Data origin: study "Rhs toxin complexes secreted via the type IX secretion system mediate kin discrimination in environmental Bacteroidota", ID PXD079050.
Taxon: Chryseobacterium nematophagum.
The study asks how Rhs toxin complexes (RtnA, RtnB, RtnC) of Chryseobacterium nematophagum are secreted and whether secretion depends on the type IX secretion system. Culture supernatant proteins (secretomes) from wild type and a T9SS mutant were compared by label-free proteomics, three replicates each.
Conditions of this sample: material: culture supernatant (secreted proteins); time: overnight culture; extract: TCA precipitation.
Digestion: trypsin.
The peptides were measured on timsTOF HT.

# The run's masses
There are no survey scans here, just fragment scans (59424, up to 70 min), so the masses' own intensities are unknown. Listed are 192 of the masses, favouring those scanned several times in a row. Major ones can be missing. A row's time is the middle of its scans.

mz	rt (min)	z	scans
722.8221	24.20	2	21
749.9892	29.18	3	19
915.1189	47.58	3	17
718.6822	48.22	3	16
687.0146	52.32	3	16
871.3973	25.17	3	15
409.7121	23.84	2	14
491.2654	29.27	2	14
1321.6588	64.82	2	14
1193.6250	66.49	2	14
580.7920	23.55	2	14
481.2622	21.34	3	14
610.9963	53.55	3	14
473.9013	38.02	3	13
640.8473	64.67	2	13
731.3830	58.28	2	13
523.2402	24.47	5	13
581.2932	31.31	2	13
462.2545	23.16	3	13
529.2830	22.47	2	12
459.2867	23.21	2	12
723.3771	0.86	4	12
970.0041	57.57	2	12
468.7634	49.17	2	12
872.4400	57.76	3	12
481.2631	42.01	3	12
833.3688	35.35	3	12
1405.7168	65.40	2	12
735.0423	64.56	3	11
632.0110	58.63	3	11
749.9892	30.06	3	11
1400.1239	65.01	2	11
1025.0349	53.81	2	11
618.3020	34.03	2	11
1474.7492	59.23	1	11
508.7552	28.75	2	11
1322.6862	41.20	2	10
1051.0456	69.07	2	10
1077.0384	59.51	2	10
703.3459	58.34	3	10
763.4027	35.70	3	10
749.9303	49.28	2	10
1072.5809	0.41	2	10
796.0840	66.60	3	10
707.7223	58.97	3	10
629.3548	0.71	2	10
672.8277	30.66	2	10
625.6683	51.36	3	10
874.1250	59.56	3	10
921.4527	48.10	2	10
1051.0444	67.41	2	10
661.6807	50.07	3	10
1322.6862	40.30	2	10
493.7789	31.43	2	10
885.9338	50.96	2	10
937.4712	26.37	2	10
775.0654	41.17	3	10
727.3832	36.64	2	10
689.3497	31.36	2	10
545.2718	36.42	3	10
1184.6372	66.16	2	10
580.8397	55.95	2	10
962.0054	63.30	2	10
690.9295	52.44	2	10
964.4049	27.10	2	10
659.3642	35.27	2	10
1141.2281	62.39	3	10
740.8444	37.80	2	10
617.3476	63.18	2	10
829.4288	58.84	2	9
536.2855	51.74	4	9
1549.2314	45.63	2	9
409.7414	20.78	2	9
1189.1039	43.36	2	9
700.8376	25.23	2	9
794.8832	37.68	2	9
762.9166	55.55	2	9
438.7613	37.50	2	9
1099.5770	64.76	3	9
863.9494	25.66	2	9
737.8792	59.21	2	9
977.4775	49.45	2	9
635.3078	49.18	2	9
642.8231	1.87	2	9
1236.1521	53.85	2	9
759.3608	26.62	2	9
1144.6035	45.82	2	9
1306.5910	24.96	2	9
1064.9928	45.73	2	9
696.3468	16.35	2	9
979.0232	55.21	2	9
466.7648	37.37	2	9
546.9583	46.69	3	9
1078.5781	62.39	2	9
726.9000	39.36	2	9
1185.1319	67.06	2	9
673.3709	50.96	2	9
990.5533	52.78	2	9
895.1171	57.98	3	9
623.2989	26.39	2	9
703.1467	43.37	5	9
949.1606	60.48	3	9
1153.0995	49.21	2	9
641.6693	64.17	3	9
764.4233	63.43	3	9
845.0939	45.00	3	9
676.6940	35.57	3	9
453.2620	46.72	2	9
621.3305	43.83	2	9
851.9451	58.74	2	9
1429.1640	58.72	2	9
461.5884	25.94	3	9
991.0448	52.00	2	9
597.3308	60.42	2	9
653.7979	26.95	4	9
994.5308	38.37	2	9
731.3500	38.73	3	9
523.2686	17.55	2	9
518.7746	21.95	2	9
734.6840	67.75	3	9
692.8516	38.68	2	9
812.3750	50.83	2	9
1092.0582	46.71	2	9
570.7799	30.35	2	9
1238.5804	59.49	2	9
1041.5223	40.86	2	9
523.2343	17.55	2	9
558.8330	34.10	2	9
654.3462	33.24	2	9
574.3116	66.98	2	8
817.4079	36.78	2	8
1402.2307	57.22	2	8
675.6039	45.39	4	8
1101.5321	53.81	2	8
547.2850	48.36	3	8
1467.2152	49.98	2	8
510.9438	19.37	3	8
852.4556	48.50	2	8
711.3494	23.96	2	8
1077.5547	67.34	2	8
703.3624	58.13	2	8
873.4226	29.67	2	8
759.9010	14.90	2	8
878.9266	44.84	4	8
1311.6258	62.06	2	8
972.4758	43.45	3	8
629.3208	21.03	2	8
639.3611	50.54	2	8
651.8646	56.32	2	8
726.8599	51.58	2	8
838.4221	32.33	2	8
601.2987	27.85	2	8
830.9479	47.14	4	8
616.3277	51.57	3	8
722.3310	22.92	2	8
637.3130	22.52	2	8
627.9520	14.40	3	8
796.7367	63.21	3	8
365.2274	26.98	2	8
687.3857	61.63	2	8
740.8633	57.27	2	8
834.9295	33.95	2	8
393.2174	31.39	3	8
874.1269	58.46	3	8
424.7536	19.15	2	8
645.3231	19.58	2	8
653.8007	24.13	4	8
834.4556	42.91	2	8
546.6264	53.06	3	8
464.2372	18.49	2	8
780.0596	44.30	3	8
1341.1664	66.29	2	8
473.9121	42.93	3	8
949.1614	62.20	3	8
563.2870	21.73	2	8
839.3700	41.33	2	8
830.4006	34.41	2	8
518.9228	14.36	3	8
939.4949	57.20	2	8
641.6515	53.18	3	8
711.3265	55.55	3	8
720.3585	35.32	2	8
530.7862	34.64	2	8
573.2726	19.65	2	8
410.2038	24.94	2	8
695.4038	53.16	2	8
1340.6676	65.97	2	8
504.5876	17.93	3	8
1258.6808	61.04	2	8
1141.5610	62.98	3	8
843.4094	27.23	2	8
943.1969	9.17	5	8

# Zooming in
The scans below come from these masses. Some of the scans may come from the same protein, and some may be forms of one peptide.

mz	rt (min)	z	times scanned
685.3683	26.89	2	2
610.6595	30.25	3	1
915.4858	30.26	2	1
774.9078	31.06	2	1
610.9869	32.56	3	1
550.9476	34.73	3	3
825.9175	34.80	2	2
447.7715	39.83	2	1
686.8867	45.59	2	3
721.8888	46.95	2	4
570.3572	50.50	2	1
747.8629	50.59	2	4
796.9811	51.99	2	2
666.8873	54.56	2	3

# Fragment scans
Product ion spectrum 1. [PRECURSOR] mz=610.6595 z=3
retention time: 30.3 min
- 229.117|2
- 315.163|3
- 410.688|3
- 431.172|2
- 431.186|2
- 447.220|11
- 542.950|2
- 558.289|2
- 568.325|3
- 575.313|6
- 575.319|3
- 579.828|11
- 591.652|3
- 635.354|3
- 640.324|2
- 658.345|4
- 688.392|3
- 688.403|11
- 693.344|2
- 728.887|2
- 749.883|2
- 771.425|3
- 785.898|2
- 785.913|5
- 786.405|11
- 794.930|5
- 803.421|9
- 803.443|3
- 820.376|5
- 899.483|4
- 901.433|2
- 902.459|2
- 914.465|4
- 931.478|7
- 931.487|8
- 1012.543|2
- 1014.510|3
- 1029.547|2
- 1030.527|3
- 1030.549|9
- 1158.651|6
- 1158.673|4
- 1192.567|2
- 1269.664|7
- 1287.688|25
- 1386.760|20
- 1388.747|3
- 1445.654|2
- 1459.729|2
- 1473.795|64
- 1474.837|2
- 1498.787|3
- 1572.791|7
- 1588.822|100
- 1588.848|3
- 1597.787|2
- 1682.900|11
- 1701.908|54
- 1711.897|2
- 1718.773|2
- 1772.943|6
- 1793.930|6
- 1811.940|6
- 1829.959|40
Hits:
* GALDSVEKVQDLKNEGK	0.99
Annotated peaks:
mz,ion
229.117,LD internal
315.163,y3-H2O
447.220,y4
558.289,y5-NH3
575.313,y5
579.828,y10^2+
591.652,y16^3+
635.354,y11-H2O^2+
688.403,y6
728.887,y13-NH3^2+
785.913,y14-H2O^2+
786.405,y7-NH3
803.421,y7
899.483,b9
914.465,y8-NH3
931.487,y8
1012.543,y9-H2O
1030.549,y9
1158.651,y10
1269.664,y11-H2O
1287.688,y11
1386.760,y12
1473.795,y13
1588.822,y14
1701.908,y15
1772.943,y16
1829.959,precursor

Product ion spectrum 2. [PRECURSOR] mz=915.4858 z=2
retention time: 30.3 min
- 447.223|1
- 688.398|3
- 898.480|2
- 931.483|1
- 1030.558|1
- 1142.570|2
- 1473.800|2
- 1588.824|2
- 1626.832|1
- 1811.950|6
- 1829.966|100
Same neutral mass as scan 1, at another charge and at about the same time. Shared peaks include that scan's y4, y6, y8, y9, y13 and y14.
Hits:
* GALDSVEKVQDLKNEGK	0.90
Annotated peaks:
mz,ion
447.223,y4
688.398,y6
931.483,y8
1030.558,y9
1142.570,b11
1473.800,y13
1588.824,y14
1626.832,b15
1829.966,precursor

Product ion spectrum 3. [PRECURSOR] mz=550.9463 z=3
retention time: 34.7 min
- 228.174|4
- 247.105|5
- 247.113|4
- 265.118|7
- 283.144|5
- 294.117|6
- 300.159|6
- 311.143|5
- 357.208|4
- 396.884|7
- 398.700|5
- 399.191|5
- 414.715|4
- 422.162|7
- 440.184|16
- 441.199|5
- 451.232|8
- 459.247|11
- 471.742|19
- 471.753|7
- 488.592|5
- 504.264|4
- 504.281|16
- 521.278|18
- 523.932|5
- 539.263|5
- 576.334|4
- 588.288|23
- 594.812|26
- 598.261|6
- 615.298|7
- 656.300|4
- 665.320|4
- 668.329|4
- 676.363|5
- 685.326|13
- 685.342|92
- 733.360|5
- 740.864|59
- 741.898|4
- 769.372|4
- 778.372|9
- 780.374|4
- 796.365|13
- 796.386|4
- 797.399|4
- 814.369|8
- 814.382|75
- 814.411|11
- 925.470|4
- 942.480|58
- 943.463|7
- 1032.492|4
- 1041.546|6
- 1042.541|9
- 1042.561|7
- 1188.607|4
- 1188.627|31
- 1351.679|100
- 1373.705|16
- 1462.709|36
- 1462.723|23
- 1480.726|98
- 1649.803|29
Hits:
* GLEYFVKEPEHFR	0.99
Annotated peaks:
mz,ion
300.159,b3
440.184,EYF internal
451.232,y10^3+
459.247,y3
471.742,y7^2+
504.281,FVKE internal
521.278,y8^2+
588.288,y4
594.812,y9^2+
665.320,b11^2+
685.342,y5
740.864,y11^2+
796.365,y6-H2O
797.399,y12^2+
814.382,y6
942.480,y7
1041.546,y8
1188.607,y9
1351.679,y10
1462.709,y11-H2O
1480.726,y11

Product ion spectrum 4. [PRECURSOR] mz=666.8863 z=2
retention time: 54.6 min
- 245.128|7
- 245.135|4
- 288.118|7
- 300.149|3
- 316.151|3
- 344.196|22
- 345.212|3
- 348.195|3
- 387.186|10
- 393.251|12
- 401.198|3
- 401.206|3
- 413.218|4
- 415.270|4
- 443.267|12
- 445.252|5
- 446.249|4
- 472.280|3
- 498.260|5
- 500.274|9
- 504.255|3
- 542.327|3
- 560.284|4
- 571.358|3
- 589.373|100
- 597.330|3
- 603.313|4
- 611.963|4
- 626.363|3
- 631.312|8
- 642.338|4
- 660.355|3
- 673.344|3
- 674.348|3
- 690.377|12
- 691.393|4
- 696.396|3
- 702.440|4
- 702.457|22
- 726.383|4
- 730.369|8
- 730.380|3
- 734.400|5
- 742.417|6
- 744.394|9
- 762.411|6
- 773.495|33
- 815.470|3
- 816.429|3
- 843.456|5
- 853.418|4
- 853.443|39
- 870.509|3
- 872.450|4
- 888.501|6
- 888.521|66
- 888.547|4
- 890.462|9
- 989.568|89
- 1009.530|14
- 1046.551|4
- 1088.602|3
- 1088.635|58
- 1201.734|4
Hits:
* MLVTDAIPVFVK	0.99
Annotated peaks:
mz,ion
245.135,b2
288.118,TDA internal
316.151,VTD internal
344.196,b3
387.186,VTDA internal
393.251,y3
401.206,TDAI internal
443.267,PVFV internal
445.252,b4
560.284,b5
589.373,y5
631.312,b6
702.457,y6
726.383,b7-H2O
744.394,b7
773.495,y7
870.509,y8-H2O
888.521,y8
989.568,y9
1088.635,y10
1201.734,y11

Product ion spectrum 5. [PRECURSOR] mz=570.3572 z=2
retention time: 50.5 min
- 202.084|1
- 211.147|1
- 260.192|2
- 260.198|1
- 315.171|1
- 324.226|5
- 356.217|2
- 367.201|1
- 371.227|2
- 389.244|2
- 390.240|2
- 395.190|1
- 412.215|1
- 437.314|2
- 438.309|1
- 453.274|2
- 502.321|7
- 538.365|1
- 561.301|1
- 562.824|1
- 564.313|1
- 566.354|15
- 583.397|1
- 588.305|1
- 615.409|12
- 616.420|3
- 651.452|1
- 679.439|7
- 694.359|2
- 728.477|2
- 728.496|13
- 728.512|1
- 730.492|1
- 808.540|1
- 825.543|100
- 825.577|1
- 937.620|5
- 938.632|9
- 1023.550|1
Hits:
* SNLPIILEIK	0.99
Annotated peaks:
mz,ion
202.084,b2
211.147,LP internal
260.198,y2
315.171,b3
356.217,ILE internal
371.227,y3-H2O
389.244,y3
395.190,b4-NH3
412.215,b4
437.314,LPII internal
502.321,y4
566.354,PIILE internal
615.409,y5
679.439,PIILEI internal
728.496,y6
825.543,y7
938.632,y8

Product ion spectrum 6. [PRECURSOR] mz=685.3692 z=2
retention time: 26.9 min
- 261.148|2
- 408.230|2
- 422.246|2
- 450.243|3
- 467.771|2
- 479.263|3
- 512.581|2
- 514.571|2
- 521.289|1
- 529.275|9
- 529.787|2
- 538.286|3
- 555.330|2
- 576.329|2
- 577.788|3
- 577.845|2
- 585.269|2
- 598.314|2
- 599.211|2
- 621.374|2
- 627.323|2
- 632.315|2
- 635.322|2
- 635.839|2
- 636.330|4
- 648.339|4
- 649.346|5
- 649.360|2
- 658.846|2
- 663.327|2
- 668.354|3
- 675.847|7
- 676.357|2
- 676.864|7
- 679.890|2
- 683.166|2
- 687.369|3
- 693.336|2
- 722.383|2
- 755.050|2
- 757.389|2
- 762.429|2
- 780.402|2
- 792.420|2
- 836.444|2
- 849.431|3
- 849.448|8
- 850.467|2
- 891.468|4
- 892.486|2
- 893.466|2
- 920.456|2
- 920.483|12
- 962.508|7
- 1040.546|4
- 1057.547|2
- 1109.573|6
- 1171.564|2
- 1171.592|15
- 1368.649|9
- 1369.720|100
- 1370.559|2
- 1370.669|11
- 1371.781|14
Hits:
* VVNHAGALEAFNK	0.99
Annotated peaks:
mz,ion
408.230,y3
450.243,b4
479.263,y4
521.289,b5
529.275,y10^2+
577.788,y11-NH3^2+
627.323,y12-NH3^2+
632.315,b7-NH3
635.839,y12^2+
649.346,b7
676.357,precursor-H2O^2+
676.864,precursor-NH3^2+
762.429,b8
792.420,y7
849.448,y8
891.468,b9
920.483,y9
962.508,b10
1057.547,y10
1109.573,b11
1171.592,y11
1369.720,precursor

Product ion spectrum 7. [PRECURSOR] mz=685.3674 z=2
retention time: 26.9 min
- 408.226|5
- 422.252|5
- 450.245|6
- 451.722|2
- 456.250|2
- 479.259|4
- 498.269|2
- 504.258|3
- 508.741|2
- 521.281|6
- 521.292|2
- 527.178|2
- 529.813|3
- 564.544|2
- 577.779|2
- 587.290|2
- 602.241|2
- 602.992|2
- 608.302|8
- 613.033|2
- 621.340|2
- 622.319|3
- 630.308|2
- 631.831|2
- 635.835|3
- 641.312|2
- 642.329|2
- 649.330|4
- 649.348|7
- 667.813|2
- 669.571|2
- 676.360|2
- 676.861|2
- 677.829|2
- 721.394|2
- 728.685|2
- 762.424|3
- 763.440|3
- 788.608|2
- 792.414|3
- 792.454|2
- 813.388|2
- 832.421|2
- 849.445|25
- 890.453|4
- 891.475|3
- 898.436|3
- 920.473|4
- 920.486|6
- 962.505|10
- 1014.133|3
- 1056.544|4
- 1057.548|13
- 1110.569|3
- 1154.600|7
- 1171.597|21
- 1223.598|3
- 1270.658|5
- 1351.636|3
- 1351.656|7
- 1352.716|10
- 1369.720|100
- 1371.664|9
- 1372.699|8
The same precursor as scan 6 and at about the same time. The peaks in common include that scan's y3, y4, y7, y8, y9, y10, y11 and y12^2+.
Hits:
* VVNHAGALEAFNK	0.99
Annotated peaks:
mz,ion
408.226,y3
422.252,a4
450.245,b4
479.259,y4
504.258,b5-NH3
521.281,b5
577.779,y11-NH3^2+
608.302,y5
635.835,y12^2+
649.348,b7
676.360,precursor-H2O^2+
676.861,precursor-NH3^2+
721.394,y6
762.424,b8
792.414,y7
832.421,y8-NH3
849.445,y8
891.475,b9
920.486,y9
962.505,b10
1057.548,y10
1171.597,y11
1223.598,b12
1270.658,y12
1369.720,precursor

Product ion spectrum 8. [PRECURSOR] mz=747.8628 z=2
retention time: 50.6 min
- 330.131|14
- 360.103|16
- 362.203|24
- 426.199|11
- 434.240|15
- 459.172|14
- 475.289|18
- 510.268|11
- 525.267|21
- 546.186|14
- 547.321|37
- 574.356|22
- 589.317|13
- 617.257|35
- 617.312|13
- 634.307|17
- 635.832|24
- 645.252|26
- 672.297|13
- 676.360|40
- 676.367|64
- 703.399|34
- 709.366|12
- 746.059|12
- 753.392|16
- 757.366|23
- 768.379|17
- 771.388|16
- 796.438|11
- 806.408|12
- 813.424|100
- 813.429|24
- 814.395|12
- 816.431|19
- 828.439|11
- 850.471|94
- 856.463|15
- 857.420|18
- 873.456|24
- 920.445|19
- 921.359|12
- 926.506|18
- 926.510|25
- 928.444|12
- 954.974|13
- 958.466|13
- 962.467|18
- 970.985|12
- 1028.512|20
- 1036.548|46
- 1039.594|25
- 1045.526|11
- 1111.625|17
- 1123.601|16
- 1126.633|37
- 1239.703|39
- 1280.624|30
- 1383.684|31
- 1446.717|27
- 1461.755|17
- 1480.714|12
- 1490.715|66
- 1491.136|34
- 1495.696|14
Hits:
* VDDEWFEVITNK	0.99
Annotated peaks:
mz,ion
330.131,b3
360.103,DDE internal
362.203,y3
459.172,b4
475.289,y4
510.268,y8-NH3^2+
546.186,DDEW internal
574.356,y5
617.257,a5
645.252,b5
703.399,y6
850.471,y7
921.359,b7
1036.548,y8
1280.624,y10

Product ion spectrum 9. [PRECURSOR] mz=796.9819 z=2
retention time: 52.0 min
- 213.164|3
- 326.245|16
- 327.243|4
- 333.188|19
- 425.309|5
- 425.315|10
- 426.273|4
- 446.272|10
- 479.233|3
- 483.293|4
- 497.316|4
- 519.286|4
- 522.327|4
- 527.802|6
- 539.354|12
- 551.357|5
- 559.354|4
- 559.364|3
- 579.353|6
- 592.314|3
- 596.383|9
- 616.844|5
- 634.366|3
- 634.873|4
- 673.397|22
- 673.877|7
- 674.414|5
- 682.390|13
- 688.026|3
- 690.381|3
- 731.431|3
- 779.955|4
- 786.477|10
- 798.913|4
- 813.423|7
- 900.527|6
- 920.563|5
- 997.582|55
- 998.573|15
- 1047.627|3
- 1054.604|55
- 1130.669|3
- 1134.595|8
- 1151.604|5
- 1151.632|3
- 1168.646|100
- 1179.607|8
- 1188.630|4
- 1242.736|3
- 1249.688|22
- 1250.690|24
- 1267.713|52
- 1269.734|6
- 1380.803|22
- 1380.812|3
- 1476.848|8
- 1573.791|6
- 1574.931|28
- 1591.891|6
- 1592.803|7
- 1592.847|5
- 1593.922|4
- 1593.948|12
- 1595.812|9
Hits:
* VLIVNGPNLNLLGTR	0.99
Annotated peaks:
mz,ion
213.164,b2
326.245,b3
333.188,y3
425.315,b4
446.272,y4
519.286,y10-NH3^2+
522.327,b5-NH3
527.802,y10^2+
539.354,b5
559.354,y5
579.353,b6-NH3
596.383,b6
634.366,y12^2+
634.873,y12^2+ 13C
673.397,y6
682.390,y13-NH3^2+
786.477,y7
900.527,y8
920.563,b9
997.582,y9
1054.604,y10
1130.669,b11-NH3
1151.604,y11-NH3
1168.646,y11
1242.736,b12-H2O
1249.688,y12-H2O
1250.690,y12-NH3
1267.713,y12
1380.803,y13
1476.848,y14-NH3

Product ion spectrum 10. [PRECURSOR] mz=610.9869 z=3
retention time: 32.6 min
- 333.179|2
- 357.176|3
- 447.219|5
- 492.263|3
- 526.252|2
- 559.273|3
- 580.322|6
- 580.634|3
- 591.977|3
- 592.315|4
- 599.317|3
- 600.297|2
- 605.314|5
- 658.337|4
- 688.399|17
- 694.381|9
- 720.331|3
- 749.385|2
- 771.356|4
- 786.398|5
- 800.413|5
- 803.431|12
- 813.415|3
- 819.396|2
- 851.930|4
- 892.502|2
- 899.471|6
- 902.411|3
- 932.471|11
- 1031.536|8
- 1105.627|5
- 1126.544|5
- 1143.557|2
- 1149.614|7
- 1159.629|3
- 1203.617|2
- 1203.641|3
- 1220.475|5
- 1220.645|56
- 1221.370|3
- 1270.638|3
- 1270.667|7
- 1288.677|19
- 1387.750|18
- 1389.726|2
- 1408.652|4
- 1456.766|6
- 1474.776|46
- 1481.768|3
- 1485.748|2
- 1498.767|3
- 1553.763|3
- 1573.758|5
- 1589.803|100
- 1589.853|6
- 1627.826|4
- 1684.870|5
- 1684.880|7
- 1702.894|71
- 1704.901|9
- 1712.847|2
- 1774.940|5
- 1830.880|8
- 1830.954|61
Against scan 2, the neutral mass is about 0.98 Da heavier. Shared peaks include that scan's y4 and y6. Shifted by that mass: scan 2's b11 to 1143.557, b15 to 1627.826, y8 to 932.471, y9 to 1031.536, y13 to 1474.776.
Hits:
* GALDSVEKVQ(deam)DLKNEGK	0.99
Annotated peaks:
mz,ion
333.179,y3
357.176,b4
447.219,y4
580.322,y10^2+
591.977,y16^3+
592.315,y16^3+ 13C
605.314,precursor-NH3^3+
688.399,y6
694.381,y12^2+
786.398,y7-NH3
800.413,b8
803.431,y7
851.930,y15^2+
899.471,b9
932.471,y8
1031.536,y9
1126.544,b11-NH3
1143.557,b11
1159.629,y10
1270.667,y11-H2O
1288.677,y11
1387.750,y12
1456.766,y13-H2O
1474.776,y13
1481.768,b14-NH3
1498.767,b14
1589.803,y14
1627.826,b15
1684.870,b16
1684.880,y15-H2O
1702.894,y15
1830.954,precursor

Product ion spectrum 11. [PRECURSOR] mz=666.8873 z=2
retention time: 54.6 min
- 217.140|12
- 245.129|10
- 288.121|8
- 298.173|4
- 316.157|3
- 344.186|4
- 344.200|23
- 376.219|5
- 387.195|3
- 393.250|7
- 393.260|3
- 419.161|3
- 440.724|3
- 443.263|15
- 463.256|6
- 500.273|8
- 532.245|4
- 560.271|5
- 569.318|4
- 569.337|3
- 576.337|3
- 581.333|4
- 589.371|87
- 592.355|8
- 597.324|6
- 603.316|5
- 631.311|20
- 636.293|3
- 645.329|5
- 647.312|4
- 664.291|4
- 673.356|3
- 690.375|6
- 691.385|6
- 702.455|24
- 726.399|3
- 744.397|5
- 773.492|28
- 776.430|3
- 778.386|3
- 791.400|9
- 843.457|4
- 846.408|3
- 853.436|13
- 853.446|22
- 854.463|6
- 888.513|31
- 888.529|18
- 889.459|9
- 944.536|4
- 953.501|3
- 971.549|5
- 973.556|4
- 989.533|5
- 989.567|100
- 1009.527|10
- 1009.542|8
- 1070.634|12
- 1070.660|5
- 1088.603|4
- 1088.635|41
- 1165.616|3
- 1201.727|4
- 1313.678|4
Same precursor as scan 4 and at about the same time. Recurring here: that scan's y3, y5, y6, y7, y8, y9, y10 and y11.
Hits:
* MLVTDAIPVFVK	0.99
Annotated peaks:
mz,ion
217.140,a2
245.129,b2
288.121,TDA internal
344.200,b3
376.219,y3-NH3
393.250,y3
443.263,PVFV internal
560.271,b5
589.371,y5
592.355,y11-H2O^2+
603.316,a6
631.311,b6
702.455,y6
744.397,b7
773.492,y7
888.513,y8
971.549,y9-H2O
989.567,y9
1070.634,y10-H2O
1088.635,y10
1201.727,y11

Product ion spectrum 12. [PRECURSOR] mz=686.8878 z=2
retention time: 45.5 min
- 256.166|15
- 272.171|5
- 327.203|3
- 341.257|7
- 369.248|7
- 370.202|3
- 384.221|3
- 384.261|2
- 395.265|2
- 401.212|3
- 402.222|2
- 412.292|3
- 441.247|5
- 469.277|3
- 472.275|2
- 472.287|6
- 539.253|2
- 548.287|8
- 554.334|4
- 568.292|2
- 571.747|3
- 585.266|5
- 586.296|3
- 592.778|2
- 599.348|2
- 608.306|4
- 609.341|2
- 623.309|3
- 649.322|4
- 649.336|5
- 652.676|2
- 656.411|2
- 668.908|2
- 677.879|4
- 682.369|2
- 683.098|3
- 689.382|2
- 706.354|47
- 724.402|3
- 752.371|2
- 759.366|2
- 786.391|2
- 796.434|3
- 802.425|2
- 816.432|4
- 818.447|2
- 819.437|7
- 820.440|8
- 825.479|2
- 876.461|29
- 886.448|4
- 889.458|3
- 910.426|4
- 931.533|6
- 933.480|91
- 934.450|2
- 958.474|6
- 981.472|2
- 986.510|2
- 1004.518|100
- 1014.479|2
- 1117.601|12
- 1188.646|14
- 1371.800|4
Hits:
* AIAIAGGLGTFEPR	0.99
Annotated peaks:
mz,ion
256.166,b3
272.171,y2
341.257,a4
369.248,b4
401.212,y3
548.287,y4
554.334,b7
649.336,y5
677.879,precursor-H2O^2+
706.354,y6
819.437,y7
820.440,y7 13C
825.479,b10
876.461,y8
933.480,y9
986.510,y10-H2O
1004.518,y10
1117.601,y11
1188.646,y12

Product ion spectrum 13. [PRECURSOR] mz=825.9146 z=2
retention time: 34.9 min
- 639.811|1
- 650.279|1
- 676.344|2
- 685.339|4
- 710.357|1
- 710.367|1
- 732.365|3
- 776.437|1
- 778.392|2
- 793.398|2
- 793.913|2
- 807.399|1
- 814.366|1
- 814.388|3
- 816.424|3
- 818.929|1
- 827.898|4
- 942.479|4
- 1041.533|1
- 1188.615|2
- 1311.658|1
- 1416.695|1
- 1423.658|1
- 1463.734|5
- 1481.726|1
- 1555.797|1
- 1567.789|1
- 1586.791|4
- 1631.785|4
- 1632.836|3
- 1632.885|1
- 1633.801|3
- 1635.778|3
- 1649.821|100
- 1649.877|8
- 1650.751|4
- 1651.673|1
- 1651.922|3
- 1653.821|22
The same neutral mass as scan 3, at another charge and at about the same time. The peaks in common include scan 3's y5, y6, y7, y8 and y9.
Hits:
* GLEYFVKEPEHFR	0.90
Annotated peaks:
mz,ion
676.344,y10^2+
685.339,y5
814.388,y6
942.479,y7
1041.533,y8
1188.615,y9
1311.658,b11-H2O

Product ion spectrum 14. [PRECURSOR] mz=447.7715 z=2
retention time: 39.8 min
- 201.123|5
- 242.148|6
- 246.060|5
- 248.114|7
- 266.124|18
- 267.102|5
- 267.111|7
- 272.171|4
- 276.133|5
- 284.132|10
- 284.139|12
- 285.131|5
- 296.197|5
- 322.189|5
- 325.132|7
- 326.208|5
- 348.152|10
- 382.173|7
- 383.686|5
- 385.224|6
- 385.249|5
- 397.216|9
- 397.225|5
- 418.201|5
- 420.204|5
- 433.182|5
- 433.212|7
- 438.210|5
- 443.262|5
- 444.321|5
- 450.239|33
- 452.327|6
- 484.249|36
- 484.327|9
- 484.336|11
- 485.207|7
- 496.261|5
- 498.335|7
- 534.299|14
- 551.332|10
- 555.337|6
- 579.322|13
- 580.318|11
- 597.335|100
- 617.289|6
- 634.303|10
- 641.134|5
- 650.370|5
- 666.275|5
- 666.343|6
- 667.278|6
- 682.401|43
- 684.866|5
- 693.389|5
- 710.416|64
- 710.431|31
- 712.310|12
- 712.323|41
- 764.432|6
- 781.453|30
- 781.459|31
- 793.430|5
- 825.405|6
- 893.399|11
Hits:
* LAILSIQH	0.99
Annotated peaks:
mz,ion
266.124,y2-H2O
267.111,y2-NH3
284.132,y2
397.216,y3
484.249,y4
498.335,b5
579.322,y5-H2O
580.318,y5-NH3
597.335,y5
693.389,y6-NH3
710.416,y6
764.432,y7-NH3
781.459,y7

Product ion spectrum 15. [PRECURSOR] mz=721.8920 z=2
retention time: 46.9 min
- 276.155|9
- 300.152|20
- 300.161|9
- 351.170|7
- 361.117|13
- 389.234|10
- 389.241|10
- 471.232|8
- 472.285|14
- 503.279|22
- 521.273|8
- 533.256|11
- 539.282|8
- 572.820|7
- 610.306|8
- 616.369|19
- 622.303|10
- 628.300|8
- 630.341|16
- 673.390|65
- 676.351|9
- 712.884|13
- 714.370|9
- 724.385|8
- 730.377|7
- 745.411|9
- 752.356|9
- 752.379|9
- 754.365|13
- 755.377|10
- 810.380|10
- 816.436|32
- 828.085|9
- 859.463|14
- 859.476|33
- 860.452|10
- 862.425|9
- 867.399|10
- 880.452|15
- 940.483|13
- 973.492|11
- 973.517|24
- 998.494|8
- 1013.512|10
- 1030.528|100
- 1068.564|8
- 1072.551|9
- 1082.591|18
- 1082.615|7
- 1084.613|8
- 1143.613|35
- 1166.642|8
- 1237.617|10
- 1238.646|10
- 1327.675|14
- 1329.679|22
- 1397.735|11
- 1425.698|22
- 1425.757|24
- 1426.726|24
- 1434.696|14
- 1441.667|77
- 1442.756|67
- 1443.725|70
Hits:
* LGEIGNWGLNIEK	0.99
Annotated peaks:
mz,ion
276.155,y2
300.152,b3
389.241,y3
471.232,IGNW internal
503.279,y4
616.369,y5
673.390,y6
712.884,precursor-H2O^2+
752.379,b7-H2O
810.380,b8-NH3
859.463,y7
940.483,b9
973.517,y8
1013.512,y9-NH3
1030.528,y9
1143.613,y10
1329.679,y12
1442.756,precursor

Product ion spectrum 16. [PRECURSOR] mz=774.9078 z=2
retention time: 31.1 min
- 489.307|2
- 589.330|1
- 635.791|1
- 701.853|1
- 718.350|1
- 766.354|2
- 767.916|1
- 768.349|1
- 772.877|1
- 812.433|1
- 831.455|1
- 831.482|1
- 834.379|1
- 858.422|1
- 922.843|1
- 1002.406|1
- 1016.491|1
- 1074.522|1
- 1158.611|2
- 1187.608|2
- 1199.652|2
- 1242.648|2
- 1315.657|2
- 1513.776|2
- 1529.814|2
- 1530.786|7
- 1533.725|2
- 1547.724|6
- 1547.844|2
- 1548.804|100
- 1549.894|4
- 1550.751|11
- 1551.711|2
Hits:
* FLREGDELNLQSK	0.90
Annotated peaks:
mz,ion
589.330,y5
701.853,b12^2+
718.350,b6
831.455,y7
1074.522,b9
1187.608,b10
1315.657,b11
1548.804,precursor

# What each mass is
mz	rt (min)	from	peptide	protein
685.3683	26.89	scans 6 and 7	VVNHAGALEAFNK	Alpha-2-macroglobulin domain-containing protein (A0A3M7LAV8)
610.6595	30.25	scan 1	GALDSVEKVQDLKNEGK	Ferredoxin--NADP reductase (A0A3M7LAA7)
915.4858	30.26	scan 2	GALDSVEKVQDLKNEGK	Ferredoxin--NADP reductase (A0A3M7LAA7)
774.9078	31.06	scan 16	FLREGDELNLQSK	Alpha-2-macroglobulin domain-containing protein (A0A3M7LAV8)
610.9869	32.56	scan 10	GALDSVEKVQ(deam)DLKNEGK	Ferredoxin--NADP reductase (A0A3M7LAA7)
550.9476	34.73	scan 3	GLEYFVKEPEHFR	Ferredoxin--NADP reductase (A0A3M7LAA7)
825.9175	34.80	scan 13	GLEYFVKEPEHFR	Ferredoxin--NADP reductase (A0A3M7LAA7)
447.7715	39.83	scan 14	LAILSIQH	aroQ
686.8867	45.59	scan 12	AIAIAGGLGTFEPR	Ferredoxin--NADP reductase (A0A3M7LAA7)
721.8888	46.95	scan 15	LGEIGNWGLNIEK	Ferredoxin--NADP reductase (A0A3M7LAA7)
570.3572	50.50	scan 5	SNLPIILEIK	Alpha-2-macroglobulin domain-containing protein (A0A3M7LAV8)
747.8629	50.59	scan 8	VDDEWFEVITNK	Ferredoxin--NADP reductase (A0A3M7LAA7)
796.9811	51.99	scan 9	VLIVNGPNLNLLGTR	aroQ
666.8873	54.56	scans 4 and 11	MLVTDAIPVFVK	Alpha-2-macroglobulin domain-containing protein (A0A3M7LAV8)

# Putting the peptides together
- Scans 1, 2, 3, 8, 10, 12, 13 and 15: 5 peptides of Ferredoxin--NADP reductase (D1632_15235, A0A3M7LAA7). These scans cover residues 92-103, 111-124, 138-150, 188-204 and 252-264 of its 351 residues.
- Scans 4, 5, 6, 7, 11 and 16: 4 peptides of Alpha-2-macroglobulin domain-containing protein (D1632_08670, A0A3M7LAV8). These scans cover residues 44-53, 1254-1266, 1354-1365 and 1682-1694 of its 1952 residues.
- Scans 9 and 14: 2 peptides of 3-dehydroquinate dehydratase (aroQ, A0A3M7LG33). These scans cover residues 3-17 and 129-136 of its 136 residues.